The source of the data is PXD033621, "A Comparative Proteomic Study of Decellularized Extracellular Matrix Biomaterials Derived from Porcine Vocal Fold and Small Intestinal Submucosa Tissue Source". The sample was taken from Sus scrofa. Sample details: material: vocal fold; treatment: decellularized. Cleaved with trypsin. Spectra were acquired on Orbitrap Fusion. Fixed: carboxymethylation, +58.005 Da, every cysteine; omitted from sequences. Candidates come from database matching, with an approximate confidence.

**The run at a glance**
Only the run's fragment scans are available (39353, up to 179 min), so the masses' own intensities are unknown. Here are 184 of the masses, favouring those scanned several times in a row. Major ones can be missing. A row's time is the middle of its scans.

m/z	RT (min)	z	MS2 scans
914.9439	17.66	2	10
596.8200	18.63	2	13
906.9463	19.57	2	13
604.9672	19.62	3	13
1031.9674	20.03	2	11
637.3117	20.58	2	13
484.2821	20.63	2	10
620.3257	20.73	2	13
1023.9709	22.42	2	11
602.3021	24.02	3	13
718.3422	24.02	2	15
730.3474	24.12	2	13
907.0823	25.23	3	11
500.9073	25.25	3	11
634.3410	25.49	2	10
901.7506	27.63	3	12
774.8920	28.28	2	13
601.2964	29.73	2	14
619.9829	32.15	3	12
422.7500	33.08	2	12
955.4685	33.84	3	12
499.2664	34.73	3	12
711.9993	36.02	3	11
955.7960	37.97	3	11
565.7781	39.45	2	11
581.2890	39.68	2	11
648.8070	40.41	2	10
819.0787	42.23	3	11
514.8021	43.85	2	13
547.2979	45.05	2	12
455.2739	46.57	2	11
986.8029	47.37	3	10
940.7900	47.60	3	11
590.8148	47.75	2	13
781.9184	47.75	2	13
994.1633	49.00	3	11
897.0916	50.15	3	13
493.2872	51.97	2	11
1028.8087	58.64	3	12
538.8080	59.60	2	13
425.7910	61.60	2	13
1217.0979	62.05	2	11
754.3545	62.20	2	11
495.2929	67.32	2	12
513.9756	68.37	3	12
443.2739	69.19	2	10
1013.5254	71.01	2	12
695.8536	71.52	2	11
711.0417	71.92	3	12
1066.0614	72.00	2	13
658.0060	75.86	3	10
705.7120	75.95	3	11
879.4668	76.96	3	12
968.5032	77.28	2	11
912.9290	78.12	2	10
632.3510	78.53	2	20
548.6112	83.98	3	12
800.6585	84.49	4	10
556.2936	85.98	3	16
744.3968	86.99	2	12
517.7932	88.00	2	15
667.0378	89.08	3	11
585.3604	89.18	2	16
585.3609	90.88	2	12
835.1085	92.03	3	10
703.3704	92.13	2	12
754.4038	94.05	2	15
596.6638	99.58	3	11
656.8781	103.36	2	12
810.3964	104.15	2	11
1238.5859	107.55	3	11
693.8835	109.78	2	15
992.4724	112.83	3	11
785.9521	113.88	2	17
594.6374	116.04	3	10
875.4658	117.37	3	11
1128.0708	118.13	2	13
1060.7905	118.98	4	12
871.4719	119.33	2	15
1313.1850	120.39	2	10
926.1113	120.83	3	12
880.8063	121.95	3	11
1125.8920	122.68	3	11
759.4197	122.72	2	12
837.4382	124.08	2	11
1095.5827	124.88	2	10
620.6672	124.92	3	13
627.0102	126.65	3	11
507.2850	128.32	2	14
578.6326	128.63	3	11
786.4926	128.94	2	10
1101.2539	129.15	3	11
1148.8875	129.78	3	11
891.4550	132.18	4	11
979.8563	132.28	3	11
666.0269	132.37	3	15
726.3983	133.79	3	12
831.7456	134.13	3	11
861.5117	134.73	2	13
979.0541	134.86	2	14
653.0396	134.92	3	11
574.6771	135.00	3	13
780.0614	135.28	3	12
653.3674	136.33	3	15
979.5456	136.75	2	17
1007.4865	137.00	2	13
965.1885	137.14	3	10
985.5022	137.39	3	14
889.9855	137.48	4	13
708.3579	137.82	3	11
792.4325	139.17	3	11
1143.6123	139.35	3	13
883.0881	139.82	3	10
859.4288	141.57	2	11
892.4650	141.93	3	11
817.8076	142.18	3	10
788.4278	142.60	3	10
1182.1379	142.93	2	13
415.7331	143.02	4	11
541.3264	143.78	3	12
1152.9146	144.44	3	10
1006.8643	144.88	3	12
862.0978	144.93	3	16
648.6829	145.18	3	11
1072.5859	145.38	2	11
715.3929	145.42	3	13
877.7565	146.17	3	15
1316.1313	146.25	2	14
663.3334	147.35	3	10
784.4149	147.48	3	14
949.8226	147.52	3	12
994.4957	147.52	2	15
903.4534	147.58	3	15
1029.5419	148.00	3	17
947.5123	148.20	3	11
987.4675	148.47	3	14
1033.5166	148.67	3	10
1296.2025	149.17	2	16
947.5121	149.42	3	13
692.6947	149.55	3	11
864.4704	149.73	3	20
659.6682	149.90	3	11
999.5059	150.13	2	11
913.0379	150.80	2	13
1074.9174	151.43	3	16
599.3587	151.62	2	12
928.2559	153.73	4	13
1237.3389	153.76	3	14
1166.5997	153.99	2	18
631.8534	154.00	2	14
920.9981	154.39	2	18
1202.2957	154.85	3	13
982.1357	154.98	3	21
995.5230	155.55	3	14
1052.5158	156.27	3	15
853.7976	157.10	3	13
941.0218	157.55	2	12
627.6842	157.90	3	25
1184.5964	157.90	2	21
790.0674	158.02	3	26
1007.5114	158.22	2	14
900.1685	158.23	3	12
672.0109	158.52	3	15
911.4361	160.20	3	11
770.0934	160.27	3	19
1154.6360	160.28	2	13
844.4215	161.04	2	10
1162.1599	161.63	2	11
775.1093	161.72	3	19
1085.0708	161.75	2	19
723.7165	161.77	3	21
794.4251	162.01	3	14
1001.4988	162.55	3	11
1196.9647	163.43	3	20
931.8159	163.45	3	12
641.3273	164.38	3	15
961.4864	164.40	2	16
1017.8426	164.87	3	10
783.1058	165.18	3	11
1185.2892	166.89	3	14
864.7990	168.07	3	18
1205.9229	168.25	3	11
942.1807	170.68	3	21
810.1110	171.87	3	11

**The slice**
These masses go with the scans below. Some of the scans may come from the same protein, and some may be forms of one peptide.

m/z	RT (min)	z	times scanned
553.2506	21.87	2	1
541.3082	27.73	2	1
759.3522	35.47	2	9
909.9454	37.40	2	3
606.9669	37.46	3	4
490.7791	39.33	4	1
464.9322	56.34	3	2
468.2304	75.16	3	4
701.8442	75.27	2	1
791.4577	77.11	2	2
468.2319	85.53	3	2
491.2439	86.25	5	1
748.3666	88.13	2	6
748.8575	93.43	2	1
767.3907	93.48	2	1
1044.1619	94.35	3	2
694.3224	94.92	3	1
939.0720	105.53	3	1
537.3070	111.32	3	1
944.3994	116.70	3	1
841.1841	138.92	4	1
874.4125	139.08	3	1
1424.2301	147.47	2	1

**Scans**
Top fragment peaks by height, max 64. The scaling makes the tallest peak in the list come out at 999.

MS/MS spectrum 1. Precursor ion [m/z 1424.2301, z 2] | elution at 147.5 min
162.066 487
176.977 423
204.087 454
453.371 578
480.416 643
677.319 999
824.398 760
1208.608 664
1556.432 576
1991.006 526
Leading candidate: LFENQLIGPESIANIGDVLFTGTADGR
Conf.: low, 60%
Source protein: Adipocyte plasma membrane-associated protein (APMAP, A0A287A6K7), if the peptide is right
Peaks accounted for:
677.319 y7+
824.398 y8+
1208.608 y12+

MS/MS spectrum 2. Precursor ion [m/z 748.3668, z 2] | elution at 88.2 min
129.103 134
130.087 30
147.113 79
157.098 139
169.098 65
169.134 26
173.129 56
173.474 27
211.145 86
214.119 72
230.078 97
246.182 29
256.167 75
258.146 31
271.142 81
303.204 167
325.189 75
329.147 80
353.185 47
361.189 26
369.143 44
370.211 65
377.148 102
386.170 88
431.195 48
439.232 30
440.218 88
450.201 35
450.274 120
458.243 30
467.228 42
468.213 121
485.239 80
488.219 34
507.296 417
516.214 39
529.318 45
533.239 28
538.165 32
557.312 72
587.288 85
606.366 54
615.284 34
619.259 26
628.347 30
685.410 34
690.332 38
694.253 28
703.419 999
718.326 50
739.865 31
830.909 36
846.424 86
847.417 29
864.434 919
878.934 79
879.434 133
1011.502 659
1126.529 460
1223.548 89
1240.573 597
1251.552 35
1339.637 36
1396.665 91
Leading candidate: VGVNDFCPVGFGVK
Conf.: very high, 99%
Source protein: Biglycan (A0A480XDR9)
Peaks accounted for:
703.419 y7+
864.434 y8+
1011.502 y9+
1240.573 y11+
1126.529 y10+
507.296 y5+
303.204 y3+
157.098 b2+
129.103 a2+
468.213 b5-NH3+
450.274 y4+
377.148 internal-NDF
230.078 internal-ND
1396.665 y13+
1223.548 y11-NH3+
386.170 internal-GVND
271.142 internal-GVN
485.239 b5+
329.147 internal-VND
147.113 y1+
256.167 b3+
557.312 internal-PVGFGV
214.119 internal-VN
370.211 b4+
606.366 y6+
353.185 b4-NH3+
467.228 b5-H2O+
1339.637 y12+
615.284 b6-NH3+
538.165 internal-NDFC
458.243 internal-PVGFG
130.087 y1-NH3+
246.182 y2+
361.189 internal-VGFG

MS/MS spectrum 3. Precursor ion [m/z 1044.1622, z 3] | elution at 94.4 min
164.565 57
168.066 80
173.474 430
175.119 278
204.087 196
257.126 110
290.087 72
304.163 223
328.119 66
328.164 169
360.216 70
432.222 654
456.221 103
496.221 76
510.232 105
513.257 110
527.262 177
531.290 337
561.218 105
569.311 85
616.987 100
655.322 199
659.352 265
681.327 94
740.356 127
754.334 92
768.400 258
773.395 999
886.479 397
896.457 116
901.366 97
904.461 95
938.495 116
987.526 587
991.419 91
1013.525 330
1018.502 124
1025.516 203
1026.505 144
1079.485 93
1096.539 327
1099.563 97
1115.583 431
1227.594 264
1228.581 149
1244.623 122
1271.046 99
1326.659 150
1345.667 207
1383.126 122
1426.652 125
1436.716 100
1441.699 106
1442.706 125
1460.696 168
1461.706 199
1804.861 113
Leading candidate: AQGAAQGAIQEAMVDTQDTEQTLNQVQER
Conf.: very high, 98%
Source protein: Laminin subunit beta-2 (LAMB2, A0A8D0Q8X1)
Peaks accounted for:
773.395 y6+
432.222 y3+
987.526 y8+
1115.583 y9+
886.479 y7+
531.290 y4+
1096.539 b12+
175.119 y1+
659.352 y5+
1227.594 b13+
768.400 b9+
304.163 y2+
1345.667 y11+
1025.516 b11+
655.322 b8+
1461.706 y12+ 13C
527.262 b6+
328.164 b4+
1460.696 y12+
1326.659 b14+
1442.706 y12-H2O+
1244.623 y10+
896.457 b10+
1804.861 y15+
257.126 b3+
1441.699 b15+
510.232 b6-NH3+

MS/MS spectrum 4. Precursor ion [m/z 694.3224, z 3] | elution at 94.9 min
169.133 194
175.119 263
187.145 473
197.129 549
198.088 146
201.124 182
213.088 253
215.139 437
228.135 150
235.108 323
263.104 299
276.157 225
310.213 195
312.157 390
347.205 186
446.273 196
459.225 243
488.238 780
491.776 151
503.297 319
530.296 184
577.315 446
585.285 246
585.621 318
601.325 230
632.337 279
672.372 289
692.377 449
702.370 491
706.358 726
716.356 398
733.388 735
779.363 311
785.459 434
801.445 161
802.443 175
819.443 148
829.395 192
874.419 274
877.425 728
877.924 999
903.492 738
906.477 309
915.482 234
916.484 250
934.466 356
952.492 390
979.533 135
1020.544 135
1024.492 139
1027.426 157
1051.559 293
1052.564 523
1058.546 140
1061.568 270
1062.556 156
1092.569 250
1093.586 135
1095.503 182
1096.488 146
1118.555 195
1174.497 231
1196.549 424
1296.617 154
Leading candidate: DFLSQEGADPDSIEMVATR
Conf.: very high, 99%
Source protein: Laminin subunit beta-2 (LAMB2, A0A8D0Q8X1)
Peaks accounted for:
706.358 y6+
577.315 y5+
235.108 a2+
906.477 y8+
263.104 b2+
175.119 y1+
446.273 y4+
1118.555 y10+
347.205 y3+
819.443 y7+

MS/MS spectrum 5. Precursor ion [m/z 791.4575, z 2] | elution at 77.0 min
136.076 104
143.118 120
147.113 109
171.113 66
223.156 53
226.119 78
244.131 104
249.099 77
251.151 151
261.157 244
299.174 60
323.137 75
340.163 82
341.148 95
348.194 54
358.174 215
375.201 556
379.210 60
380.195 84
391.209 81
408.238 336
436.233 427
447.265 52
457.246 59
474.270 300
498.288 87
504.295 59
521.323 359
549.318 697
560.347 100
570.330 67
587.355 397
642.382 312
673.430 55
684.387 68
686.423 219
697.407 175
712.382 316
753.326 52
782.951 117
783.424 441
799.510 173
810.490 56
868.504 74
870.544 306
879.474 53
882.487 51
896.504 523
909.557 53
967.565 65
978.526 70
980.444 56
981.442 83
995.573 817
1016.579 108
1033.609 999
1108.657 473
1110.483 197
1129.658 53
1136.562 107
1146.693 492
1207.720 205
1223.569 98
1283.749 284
Leading candidate: GLQHLYALVLVNNK
Conf.: very high, 99%
Source protein: Biglycan (A0A480XDR9)
Peaks accounted for:
1033.609 y9+
995.573 b9+
549.318 b5+
375.201 y3+
896.504 b8+
1146.693 y10+
1108.657 b10+
783.424 b7+
436.233 b4+
587.355 y5+
521.323 a5+
408.238 a4+
712.382 b6+
642.382 y11++
870.544 y8+
474.270 y4+
1283.749 y11+
261.157 y2+
686.423 y6+
358.174 y3-NH3+
1207.720 b11+
799.510 y7+
251.151 internal-HL
143.118 a2+
782.951 prec-NH3++
147.113 y1+
1016.579 y9-NH3+
136.076 Imm-Y
244.131 y2-NH3+
498.288 b9++
868.504 a8+
684.387 a6+
570.330 y5-NH3+
171.113 b2+
379.210 internal-LQH
299.174 b3+
457.246 y4-NH3+
348.194 internal-LYA
223.156 internal-HL-CO
879.474 b8-NH3+
1129.658 y10-NH3+
447.265 internal-YALV

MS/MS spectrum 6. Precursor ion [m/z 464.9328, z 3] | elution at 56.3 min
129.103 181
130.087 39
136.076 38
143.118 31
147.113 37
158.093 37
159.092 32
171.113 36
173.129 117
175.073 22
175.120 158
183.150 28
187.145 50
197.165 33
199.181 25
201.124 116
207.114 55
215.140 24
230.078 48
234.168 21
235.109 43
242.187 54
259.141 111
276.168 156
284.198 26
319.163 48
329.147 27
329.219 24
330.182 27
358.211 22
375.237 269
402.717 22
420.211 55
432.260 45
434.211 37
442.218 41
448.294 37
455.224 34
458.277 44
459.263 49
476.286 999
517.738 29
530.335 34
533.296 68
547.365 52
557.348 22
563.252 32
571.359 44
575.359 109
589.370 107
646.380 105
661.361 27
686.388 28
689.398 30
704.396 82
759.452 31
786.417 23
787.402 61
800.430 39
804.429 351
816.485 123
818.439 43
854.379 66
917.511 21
Leading candidate: KLSFVNDLTVTR
Conf.: very high, 99%
Source protein: Adipocyte plasma membrane-associated protein (APMAP, A0A287A6K7)
Peaks accounted for:
476.286 b4+
804.429 b7+
375.237 y3+
175.120 y1+
276.168 y2+
173.129 internal-LS-CO
201.124 internal-LS
259.141 y2-NH3+
575.359 b5+
589.370 y5+
704.396 y6+
787.402 b7-NH3+
207.114 internal-SF-CO
242.187 b2+
547.365 a5+
187.145 internal-LT-CO
459.263 b8++
230.078 internal-ND
458.277 b4-H2O+
571.359 y5-H2O+
235.109 internal-SF
818.439 y7+
800.430 y7-H2O+
158.093 y1-NH3+
448.294 a4+
689.398 b6+
686.388 y6-H2O+
329.147 internal-VND
329.219 b3+
215.140 internal-LT
786.417 b7-H2O+
358.211 y3-NH3+
402.717 b7++
557.348 b5-H2O+
917.511 b8+

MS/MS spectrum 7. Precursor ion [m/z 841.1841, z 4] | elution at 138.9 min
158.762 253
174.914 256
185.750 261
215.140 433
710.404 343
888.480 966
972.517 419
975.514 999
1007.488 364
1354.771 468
Leading candidate: LTGLTSSISEMILGHLFSQEELSGNSELIQK
Conf.: low, 60%
Source protein: Protein NDRG2 (NDRG2, A0A4X1UXH8), if the peptide is right
Peaks accounted for:
975.514 y9+
888.480 y8+
215.140 b2+

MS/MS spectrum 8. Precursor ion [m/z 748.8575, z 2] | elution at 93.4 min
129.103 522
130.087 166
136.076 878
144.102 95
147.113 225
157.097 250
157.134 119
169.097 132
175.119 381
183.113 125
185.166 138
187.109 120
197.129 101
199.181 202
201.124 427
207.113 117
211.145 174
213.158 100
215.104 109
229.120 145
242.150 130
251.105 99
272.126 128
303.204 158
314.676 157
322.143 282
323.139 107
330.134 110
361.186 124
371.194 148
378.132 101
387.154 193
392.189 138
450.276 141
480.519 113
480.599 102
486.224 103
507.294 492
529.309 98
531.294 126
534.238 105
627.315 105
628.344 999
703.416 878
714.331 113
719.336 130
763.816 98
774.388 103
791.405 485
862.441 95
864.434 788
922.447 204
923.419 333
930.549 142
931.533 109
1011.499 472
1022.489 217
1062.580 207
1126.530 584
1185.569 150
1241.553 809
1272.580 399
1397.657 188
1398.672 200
Compared with scan 2, this peptide measures about 0.98 Da heavier. Recurring here: scan 2's y1+, y3+, y4+, y5+, y7+, y8+, y9+ and y10+. Shifted by that mass: that scan's b4+ to 371.194, b5+ to 486.224, y11+ to 1241.553, y13+ to 1397.657.
Leading candidate: VGVN[Deamidated]DFCPVGFGVK
Conf.: very high, 99%
Source protein: Biglycan (A0A480XDR9)
Peaks accounted for:
703.416 y7+
1241.553 y11+
864.434 y8+
1126.530 y10+
129.103 a2+
507.294 y5+
1011.499 y9+
157.097 b2+
147.113 y1+
1398.672 y13+ 13C
387.154 internal-GVN[Deamidated]D
1397.657 y13+
130.087 y1-NH3+
303.204 y3+
371.194 b4+
450.276 y4+
272.126 internal-GVN[Deamidated]
361.186 internal-VGFG
486.224 b5+
378.132 internal-N[Deamidated]DF

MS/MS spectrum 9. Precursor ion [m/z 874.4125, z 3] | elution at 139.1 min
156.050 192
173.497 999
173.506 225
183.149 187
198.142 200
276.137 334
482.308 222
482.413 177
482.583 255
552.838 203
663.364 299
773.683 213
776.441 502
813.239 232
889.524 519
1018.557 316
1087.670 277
Leading candidate: SCFQPLFQFGDM[Oxidation]QEIIQNFVR
Conf.: low, 60%
Source protein: Protein NDRG2 (NDRG2, A0A4X1UXH8), if the peptide is right
Peaks accounted for:
889.524 y7+
776.441 y6+
1018.557 y8+
663.364 y5+

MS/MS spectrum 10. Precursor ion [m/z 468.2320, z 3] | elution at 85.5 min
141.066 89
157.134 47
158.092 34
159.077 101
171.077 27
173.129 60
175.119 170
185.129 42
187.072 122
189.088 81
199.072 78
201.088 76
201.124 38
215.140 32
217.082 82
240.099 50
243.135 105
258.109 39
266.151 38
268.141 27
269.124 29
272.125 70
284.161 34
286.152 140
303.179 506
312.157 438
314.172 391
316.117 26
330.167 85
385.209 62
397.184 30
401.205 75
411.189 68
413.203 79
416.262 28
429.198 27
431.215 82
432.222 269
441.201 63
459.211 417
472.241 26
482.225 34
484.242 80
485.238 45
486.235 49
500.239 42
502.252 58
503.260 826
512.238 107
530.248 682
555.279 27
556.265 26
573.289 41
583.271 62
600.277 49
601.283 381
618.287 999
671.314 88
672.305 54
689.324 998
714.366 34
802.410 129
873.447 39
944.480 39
Leading candidate: [Formyl]-ASLETAIADAEQR
Conf.: moderate, 70%
Close rivals: AS[Formyl]LETAIADAEQR [very low, 15%]
Too few site-determining ions to place the modification firmly.
Fragments explained for the leading candidate:
618.287 y5+
689.324 y6+
503.260 y4+
530.248 b5+
303.179 y2+
312.157 internal-SLE-H2O
601.283 b6+
432.222 y3+
175.119 y1+
286.152 y2-NH3+
802.410 y7+
187.072 b2+
512.238 b5-H2O+
243.135 internal-LE
159.077 a2+
671.314 y6-H2O+
330.167 internal-SLE
431.215 internal-SLET
201.088 internal-AE
401.205 a4+
411.189 b4-H2O+
583.271 b6-H2O+
173.129 internal-SL-CO
502.252 a5+
240.099 internal-EQ-H2O
600.277 y5-H2O+
486.235 y4-NH3+
157.134 internal-AI-CO
185.129 internal-AI
573.289 a6+
873.447 y8+
258.109 internal-EQ
201.124 internal-SL
158.092 y1-NH3+
714.366 b7+
215.140 internal-LE-CO
429.198 b4+
316.117 internal-DAE

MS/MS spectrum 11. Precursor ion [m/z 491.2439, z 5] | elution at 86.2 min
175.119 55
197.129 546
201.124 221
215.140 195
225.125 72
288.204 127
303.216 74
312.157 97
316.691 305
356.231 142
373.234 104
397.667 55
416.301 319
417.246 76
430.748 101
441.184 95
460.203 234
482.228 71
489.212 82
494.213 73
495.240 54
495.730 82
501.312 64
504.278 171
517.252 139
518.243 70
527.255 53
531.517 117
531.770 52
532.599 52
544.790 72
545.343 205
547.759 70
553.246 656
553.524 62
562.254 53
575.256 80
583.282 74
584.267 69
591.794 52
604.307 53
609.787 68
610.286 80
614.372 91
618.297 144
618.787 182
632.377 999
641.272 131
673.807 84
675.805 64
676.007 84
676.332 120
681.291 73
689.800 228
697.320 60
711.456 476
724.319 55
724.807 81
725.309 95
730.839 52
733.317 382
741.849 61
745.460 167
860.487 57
Leading candidate: EISPDTTLLDLQNNDISELRK with a calcium ion in place of two protons (+37.947 Da) (unlocalised)
Conf.: high, 90%
Source protein: Biglycan (A0A480XDR9)
Peaks accounted for:
632.377 y5+
416.301 y3+
316.691 y5++
545.343 y4+
215.140 a2+
745.460 y6+
373.234 y6++
430.748 y7++
312.157 b3-H2O+
614.372 y5-H2O+
676.007 y17+++
303.216 y2+
225.125 b2-H2O+
544.790 y9++
741.849 y12++
860.487 y7+
532.599 y13+++

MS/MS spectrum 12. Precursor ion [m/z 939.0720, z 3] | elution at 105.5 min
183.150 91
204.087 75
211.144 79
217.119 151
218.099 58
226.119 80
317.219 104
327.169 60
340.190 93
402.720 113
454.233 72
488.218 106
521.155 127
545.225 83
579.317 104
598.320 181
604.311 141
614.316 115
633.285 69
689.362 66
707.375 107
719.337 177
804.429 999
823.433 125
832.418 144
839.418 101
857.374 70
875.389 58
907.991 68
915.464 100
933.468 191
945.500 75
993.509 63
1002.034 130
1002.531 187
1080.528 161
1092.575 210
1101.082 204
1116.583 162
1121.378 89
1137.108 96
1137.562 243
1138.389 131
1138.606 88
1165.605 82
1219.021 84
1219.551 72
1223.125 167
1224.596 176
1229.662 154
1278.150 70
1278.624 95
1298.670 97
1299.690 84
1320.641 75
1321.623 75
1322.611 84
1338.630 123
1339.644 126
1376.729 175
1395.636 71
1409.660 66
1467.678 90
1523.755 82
Leading candidate: NMNCIEM[Oxidation]GGNPLENSGFEPGAFDGLK
Conf.: high, 85%
Source protein: Biglycan (A0A480XDR9)
Peaks accounted for:
804.429 y8+
1137.562 y11+
933.468 y9+
1224.596 y12+
1080.528 y10+
1138.389 b10+
521.155 b4+
1339.644 y13+ 13C
1338.630 y13+
402.720 y8++
707.375 y7+
488.218 internal-PGAFD
579.317 y5+
317.219 y3+
839.418 y16++
915.464 y9-H2O+
340.190 internal-PLE
183.150 internal-PL-CO
1467.678 y14+
1121.378 b10-NH3+
226.119 internal-PGA
211.144 internal-PL
1321.623 y13-NH3+
1320.641 y13-H2O+
454.233 internal-NPLE
1219.551 y23-H2O++
689.362 y7-H2O+
218.099 a2+

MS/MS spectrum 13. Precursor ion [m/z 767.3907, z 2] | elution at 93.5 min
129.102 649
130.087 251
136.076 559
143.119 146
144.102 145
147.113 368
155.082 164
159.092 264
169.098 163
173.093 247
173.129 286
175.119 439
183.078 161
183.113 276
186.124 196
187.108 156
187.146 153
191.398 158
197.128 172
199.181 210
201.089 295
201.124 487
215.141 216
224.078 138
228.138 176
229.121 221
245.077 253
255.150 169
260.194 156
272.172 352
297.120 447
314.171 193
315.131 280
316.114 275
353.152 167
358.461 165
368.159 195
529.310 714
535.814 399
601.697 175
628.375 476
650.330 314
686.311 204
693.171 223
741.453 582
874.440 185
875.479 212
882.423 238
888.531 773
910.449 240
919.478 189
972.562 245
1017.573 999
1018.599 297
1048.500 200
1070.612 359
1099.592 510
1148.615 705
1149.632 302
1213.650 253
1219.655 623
Leading candidate: EGQAMEFLVASVPR
Conf.: very high, 99%
Source protein: Laminin subunit beta-2 (LAMB2, A0A8D0Q8X1)
Peaks accounted for:
1017.573 y9+
888.531 y8+
529.310 y5+
1148.615 y10+
1219.655 y11+
628.375 y6+
297.120 b3-H2O+
175.119 y1+
272.172 y2+
315.131 b3+
368.159 b4-H2O+

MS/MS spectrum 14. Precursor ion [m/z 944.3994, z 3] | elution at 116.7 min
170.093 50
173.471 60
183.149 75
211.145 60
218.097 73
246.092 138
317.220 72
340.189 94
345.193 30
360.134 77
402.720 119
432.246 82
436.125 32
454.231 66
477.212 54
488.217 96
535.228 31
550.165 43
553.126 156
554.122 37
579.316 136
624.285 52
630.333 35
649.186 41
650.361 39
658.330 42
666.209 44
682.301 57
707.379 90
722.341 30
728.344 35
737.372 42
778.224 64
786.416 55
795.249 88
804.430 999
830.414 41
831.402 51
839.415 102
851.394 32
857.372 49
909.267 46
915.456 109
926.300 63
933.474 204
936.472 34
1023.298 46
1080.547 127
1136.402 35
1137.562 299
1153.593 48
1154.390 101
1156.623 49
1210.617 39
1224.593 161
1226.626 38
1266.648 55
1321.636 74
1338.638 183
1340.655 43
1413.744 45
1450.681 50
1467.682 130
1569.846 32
Against scan 12, this peptide measures about 15.98 Da heavier. Recurring here: that scan's y8++, y9+, y10+, y11+, y12+, y13+, y14+ and y16++. Shifted by that mass: scan 12's b10+ to 1154.390.
Leading candidate: NM[Oxidation]NCIEM[Oxidation]GGNPLENSGFEPGAFDGLK
Conf.: very high, 99%
Source protein: Biglycan (A0A480XDR9)
Peaks accounted for:
804.430 y8+
1137.562 y11+
933.474 y9+
1338.638 y13+
1224.593 y12+
579.316 y5+
1467.682 y14+
1080.547 y10+
402.720 y8++
915.456 y9-H2O+
839.415 y16++
1154.390 b10+
488.217 internal-PGAFD
340.189 internal-PLE
707.379 y7+
432.246 y4+
183.149 internal-PL-CO
317.220 y3+
454.231 internal-NPLE
926.300 b7+
211.145 internal-PL
786.416 y8-H2O+
830.414 y16-H2O++
650.361 y6+
1136.402 b10-H2O+

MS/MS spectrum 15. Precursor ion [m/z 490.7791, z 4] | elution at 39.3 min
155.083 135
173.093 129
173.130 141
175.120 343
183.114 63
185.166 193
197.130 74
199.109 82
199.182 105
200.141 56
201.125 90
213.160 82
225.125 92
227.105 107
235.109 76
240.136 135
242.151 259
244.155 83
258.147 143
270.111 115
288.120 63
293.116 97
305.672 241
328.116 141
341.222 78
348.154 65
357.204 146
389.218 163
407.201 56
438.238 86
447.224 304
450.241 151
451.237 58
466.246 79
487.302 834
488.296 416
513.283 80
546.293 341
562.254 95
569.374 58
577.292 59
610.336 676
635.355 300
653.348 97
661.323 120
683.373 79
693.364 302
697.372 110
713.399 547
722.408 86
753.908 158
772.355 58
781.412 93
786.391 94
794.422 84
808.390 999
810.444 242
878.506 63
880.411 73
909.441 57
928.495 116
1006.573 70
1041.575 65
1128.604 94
Leading candidate: LQVLLGAHSLSQPEPSKR
Conf.: very high, 99%
Source protein: Complement factor D (CFD, P51779)
Peaks accounted for:
487.302 y4+
713.399 y6+
175.120 y1+
242.151 b2+
810.444 y15++
753.908 y14++
357.204 y6++
928.495 y8+
697.372 y13++
1128.604 y10+
225.125 b2-NH3+
244.155 y4++
341.222 b3+
1041.575 y9+

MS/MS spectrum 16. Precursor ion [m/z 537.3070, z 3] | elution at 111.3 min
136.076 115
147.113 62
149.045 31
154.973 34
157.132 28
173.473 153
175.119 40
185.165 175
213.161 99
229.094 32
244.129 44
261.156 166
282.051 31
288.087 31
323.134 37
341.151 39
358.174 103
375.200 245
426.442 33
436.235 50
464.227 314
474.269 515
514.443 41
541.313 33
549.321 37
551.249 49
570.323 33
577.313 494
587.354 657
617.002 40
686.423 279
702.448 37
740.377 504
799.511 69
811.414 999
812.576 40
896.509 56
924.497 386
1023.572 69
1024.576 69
Against scan 5, the neutral mass is about 28.00 Da heavier. Shared peaks include that scan's y1+, y2+, y3+, y4+, y5+, y6+ and y7+. Shifted by that mass: scan 5's b4+ to 464.227, b5+ to 577.313, b6+ to 740.377, b7+ to 811.414, b8+ to 924.497.
Leading candidate: [Formyl]-GLQHLYALVLVNNK
Conf.: high, 85%
Source protein: Biglycan (A0A480XDR9)
Peaks accounted for:
811.414 b7+
587.354 y5+
474.269 y4+
740.377 b6+
577.313 b5+
924.497 b8+
464.227 b4+
686.423 y6+
375.200 y3+
185.165 internal-LV-CO
261.156 y2+
136.076 Imm-Y
358.174 y3-NH3+
213.161 internal-LV
1024.576 b9+ 13C
799.511 y7+
1023.572 b9+
147.113 y1+
896.509 a8+
436.235 a4+
244.129 y2-NH3+
549.321 a5+
570.323 y5-NH3+
229.094 internal-NN

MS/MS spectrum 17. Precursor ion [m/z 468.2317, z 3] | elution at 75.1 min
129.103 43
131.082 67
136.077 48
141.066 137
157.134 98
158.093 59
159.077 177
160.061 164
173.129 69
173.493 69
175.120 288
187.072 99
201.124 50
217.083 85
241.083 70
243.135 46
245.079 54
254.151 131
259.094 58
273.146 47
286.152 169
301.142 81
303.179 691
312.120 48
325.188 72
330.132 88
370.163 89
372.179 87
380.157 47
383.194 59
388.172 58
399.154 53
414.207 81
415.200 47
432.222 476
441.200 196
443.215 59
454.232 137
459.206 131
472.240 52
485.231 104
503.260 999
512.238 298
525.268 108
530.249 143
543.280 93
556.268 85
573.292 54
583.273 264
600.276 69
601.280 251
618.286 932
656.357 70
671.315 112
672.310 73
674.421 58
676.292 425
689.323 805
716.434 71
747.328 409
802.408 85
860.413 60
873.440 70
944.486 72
Leading candidate: ASLET[Formyl]AIADAEQR
Conf.: high, 85%
Peaks accounted for:
503.260 y4+
618.286 y5+
689.323 y6+
303.179 y2+
432.222 y3+
512.238 b5-H2O+
175.120 y1+
583.273 b6-H2O+
601.280 b6+
159.077 b2+
286.152 y2-NH3+
530.249 b5+
141.066 b2-H2O+
254.151 b3-H2O+
671.315 y6-H2O+
187.072 internal-AD
330.132 internal-ET[Formyl]A
372.179 internal-LET[Formyl]
802.408 y7+
414.207 y3-H2O+
241.083 internal-ET[Formyl]-H2O
873.440 y8+
173.129 internal-SL-CO
600.276 y5-H2O+
131.082 a2+
443.215 internal-LET[Formyl]A
383.194 b4-H2O+
158.093 y1-NH3+
259.094 internal-ET[Formyl]
573.292 a6+
201.124 internal-SL
312.120 internal-ET[Formyl]A-H2O
415.200 y3-NH3+
243.135 internal-LE

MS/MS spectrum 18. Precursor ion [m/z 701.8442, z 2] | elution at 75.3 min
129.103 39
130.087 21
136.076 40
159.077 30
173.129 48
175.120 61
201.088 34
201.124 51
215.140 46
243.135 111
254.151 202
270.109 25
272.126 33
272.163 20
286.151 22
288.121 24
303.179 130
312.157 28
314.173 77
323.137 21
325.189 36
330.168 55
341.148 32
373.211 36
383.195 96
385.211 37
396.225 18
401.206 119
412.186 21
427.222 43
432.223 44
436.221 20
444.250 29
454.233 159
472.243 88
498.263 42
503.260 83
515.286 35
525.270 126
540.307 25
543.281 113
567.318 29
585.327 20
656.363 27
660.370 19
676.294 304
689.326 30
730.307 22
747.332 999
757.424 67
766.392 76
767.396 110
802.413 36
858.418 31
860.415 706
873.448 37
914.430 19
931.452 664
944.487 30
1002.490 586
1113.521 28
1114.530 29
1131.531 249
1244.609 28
The same neutral mass as scan 17, in a different charge state and at about the same time. Shared peaks include that scan's b2+, y1+, y2+, y3+, y4+, y6+, y7+ and y8+.
Leading candidate: ASLET[Formyl]AIADAEQR
Conf.: high, 90%
Peaks accounted for:
1002.490 y9+
1131.531 y10+
254.151 b3-H2O+
303.179 y2+
401.206 b4+
767.396 b8-H2O+
383.195 b4-H2O+
503.260 y4+
314.173 internal-T[Formyl]AI
175.120 y1+
330.168 internal-SLE
432.223 y3+
385.211 internal-T[Formyl]AIA
873.448 y8+
373.211 a4+
802.413 y7+
159.077 b2+
689.326 y6+
1114.530 y10-H2O+ 13C
1244.609 y11+
312.157 internal-SLE-H2O
1113.521 y10-H2O+
286.151 y2-NH3+
272.163 b3+

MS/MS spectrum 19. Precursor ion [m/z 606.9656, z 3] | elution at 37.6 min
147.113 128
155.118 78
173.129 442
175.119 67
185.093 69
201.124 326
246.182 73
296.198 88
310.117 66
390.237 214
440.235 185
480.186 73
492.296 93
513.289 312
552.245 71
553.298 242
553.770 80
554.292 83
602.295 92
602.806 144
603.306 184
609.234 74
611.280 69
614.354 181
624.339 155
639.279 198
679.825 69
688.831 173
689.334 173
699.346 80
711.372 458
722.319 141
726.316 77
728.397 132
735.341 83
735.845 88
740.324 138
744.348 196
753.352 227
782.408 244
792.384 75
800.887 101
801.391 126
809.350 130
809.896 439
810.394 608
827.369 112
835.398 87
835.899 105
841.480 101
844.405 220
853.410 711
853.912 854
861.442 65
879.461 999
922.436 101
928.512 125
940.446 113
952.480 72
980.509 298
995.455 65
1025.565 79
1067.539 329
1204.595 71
Leading candidate: LSLEGDHSTPASAYGSVK
Conf.: very high, 99%
Source protein: Annexin A2 (ANXA2, P19620)
Peaks accounted for:
879.461 y9+
853.912 y17++ 13C
853.410 y17++
810.394 y16++ 13C
711.372 y7+
173.129 a2+
809.896 y16++
1067.539 y11+
201.124 b2+
980.509 y10+
782.408 y8+
553.298 y5+
753.352 y15++
844.405 y17-H2O++
390.237 y4+
744.348 y15-H2O++
440.235 y9++
603.306 y12++ 13C
689.334 y14++ 13C
688.831 y14++
624.339 y6+
602.806 y12++
147.113 y1+
801.391 y16-H2O++ 13C
940.446 b9+
800.887 y16-H2O++
922.436 b9-H2O+
296.198 b3-H2O+
246.182 y2+
1204.595 y12+
679.825 y14-H2O++
310.117 internal-GDH
861.442 y9-H2O+

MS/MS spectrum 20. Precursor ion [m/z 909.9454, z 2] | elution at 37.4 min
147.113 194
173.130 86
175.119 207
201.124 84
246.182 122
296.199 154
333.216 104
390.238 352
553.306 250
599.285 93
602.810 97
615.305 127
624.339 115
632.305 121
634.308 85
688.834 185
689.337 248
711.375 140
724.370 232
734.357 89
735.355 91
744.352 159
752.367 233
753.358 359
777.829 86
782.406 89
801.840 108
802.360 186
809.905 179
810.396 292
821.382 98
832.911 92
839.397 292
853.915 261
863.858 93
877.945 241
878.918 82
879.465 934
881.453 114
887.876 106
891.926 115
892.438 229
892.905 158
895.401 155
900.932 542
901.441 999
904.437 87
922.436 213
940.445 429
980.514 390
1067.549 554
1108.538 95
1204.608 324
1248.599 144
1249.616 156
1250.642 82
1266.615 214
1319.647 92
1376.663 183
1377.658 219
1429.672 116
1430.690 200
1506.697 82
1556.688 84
The same neutral mass as scan 19, in a different charge state and at about the same time. Shared peaks include that scan's y9+, y10+, y11+, y12+, y12++, y14++, y15++ and y16++.
Leading candidate: LSLEGDHSTPASAYGSVK
Conf.: very high, 99%
Source protein: Annexin A2 (ANXA2, P19620)
Peaks accounted for:
901.441 prec-NH3++
879.465 y9+
1067.549 y11+
940.445 b9+
980.514 y10+
753.358 y15++
390.238 y4+
1204.608 y12+
839.397 b8+
553.306 y5+
689.337 y14++ 13C
752.367 b7+
724.370 a7+
1377.658 y14+ 13C
1266.615 b13+
922.436 b9-H2O+
147.113 y1+
688.834 y14++
1376.663 y14+
809.905 y16++
744.352 y15-H2O++
296.199 b3-H2O+
1248.599 b13-H2O+
711.375 y7+
615.305 b6+
246.182 y2+
1429.672 b14+
624.339 y6+
333.216 y3+
821.382 b8-H2O+
602.810 y12++
1108.538 b11+
1319.647 y13+
782.406 y8+
734.357 b7-H2O+
173.130 a2+
201.124 b2+

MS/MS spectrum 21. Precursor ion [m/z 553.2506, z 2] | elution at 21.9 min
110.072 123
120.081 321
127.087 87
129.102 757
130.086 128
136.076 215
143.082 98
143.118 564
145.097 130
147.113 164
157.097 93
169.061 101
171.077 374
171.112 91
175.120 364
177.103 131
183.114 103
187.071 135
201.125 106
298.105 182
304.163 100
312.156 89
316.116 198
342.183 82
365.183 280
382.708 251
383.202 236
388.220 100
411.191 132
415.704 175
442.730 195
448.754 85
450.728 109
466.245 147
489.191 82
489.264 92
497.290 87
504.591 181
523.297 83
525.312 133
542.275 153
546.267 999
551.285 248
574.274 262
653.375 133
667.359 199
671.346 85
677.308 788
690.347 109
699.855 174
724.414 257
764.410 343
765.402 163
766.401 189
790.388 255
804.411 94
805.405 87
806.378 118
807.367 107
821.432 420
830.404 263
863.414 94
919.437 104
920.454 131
Leading candidate: EGELMGAQDR
Conf.: very high, 99%
Source protein: Lamin-B2 (A0A8D1BXB3)
Peaks accounted for:
546.267 y5+
677.308 y6+
175.120 y1+
790.388 y7+
316.116 b3+
298.105 b3-H2O+
187.071 b2+
411.191 b4-H2O+
919.437 y8+
169.061 b2-H2O+

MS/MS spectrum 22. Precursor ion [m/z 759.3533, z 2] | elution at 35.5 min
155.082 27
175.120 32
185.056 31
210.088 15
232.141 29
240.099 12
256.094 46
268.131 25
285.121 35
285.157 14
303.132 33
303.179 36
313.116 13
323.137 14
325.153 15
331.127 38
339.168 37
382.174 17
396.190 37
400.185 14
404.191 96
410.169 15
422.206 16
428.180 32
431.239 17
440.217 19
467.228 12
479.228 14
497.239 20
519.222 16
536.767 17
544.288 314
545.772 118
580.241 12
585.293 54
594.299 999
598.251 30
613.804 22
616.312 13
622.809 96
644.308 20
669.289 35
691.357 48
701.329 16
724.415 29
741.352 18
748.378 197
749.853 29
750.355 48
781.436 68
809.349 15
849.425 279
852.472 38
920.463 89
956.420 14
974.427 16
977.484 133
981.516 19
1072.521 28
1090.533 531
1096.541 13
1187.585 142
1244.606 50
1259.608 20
Leading candidate: no reliable match

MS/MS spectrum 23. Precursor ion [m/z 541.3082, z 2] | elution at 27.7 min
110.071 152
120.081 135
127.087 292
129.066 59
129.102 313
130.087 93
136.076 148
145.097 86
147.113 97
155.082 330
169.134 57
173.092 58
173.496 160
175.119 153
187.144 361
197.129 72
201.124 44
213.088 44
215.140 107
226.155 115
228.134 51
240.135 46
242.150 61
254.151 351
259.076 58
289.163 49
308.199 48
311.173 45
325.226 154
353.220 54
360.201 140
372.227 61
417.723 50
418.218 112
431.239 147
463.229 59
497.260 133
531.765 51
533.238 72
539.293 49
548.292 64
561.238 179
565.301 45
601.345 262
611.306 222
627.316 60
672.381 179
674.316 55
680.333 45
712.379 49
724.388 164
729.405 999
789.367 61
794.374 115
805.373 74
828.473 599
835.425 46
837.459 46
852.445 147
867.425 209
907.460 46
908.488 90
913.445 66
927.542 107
Leading candidate: GPVVGAGLGAGAR
Conf.: very high, 98%
Source protein: Fat storage-inducing transmembrane protein 1 (FITM1, A0A8D0NCN2)
Peaks accounted for:
729.405 y9+
828.473 y10+
254.151 b3+
155.082 b2+
127.087 a2+
601.345 y7+
672.381 y8+
325.226 a4+
175.119 y1+
431.239 y5+
226.155 a3+
927.542 y11+
197.129 internal-PV
242.150 internal-AGL
129.066 internal-GA
169.134 internal-PV-CO
353.220 b4+
228.134 internal-VGA
712.379 y9-NH3+
Probably mixed in: KMEGDLNEM[Oxidation]EIQLNHANR/4 at m/z 540.26, with y2+ 289.163, y3+ 360.201, y4+ 497.260, b5+ 561.238, y5+ 611.306, y6+ 724.388, y7+ 852.445

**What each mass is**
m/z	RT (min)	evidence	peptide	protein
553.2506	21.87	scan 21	EGELMGAQDR	Lamin-B2 (A0A8D1BXB3)
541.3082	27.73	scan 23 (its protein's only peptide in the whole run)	GPVVGAGLGAGAR	FITM1 (rests on one peptide)
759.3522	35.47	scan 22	no label	-
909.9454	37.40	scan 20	LSLEGDHSTPASAYGSVK	ANXA2
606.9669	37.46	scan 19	LSLEGDHSTPASAYGSVK	ANXA2
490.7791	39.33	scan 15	LQVLLGAHSLSQPEPSKR	CFD
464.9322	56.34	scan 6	KLSFVNDLTVTR	APMAP
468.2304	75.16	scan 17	ASLET[Formyl]AIADAEQR	-
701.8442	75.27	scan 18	ASLET[Formyl]AIADAEQR	-
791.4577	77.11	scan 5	GLQHLYALVLVNNK	Biglycan (A0A480XDR9)
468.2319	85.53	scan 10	[Formyl]-ASLETAIADAEQR (site uncertain)	-
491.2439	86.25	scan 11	EISPDTTLLDLQNNDISELRK plus a calcium ion in place of two protons (+37.947 Da), site not determined	Biglycan (A0A480XDR9)
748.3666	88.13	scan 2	VGVNDFCPVGFGVK	Biglycan (A0A480XDR9)
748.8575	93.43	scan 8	VGVN[Deamidated]DFCPVGFGVK	Biglycan (A0A480XDR9)
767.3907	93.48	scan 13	EGQAMEFLVASVPR	LAMB2
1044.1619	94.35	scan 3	AQGAAQGAIQEAMVDTQDTEQTLNQVQER	LAMB2
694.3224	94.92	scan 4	DFLSQEGADPDSIEMVATR	LAMB2
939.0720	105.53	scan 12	NMNCIEM[Oxidation]GGNPLENSGFEPGAFDGLK	Biglycan (A0A480XDR9)
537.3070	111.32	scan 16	[Formyl]-GLQHLYALVLVNNK	Biglycan (A0A480XDR9)
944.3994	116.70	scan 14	NM[Oxidation]NCIEM[Oxidation]GGNPLENSGFEPGAFDGLK	Biglycan (A0A480XDR9)
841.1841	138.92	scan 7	LTGLTSSISEMILGHLFSQEELSGNSELIQK (uncertain)	NDRG2, if the peptide is right
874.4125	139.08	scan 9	SCFQPLFQFGDM[Oxidation]QEIIQNFVR (uncertain)	NDRG2, if the peptide is right
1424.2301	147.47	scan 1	LFENQLIGPESIANIGDVLFTGTADGR (uncertain)	APMAP, if the peptide is right

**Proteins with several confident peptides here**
- Scans 2, 5, 8, 11, 12, 14 and 16: 4 peptides of Biglycan (A0A480XDR9). These scans cover residues 155-175, 180-193, 252-277 and 383-396 of its 436 residues.
- Scans 3, 4 and 13: 3 peptides of Laminin subunit beta-2 (LAMB2, A0A8D0Q8X1). These scans cover residues 687-700, 1609-1627 and 1705-1733 of its 1886 residues.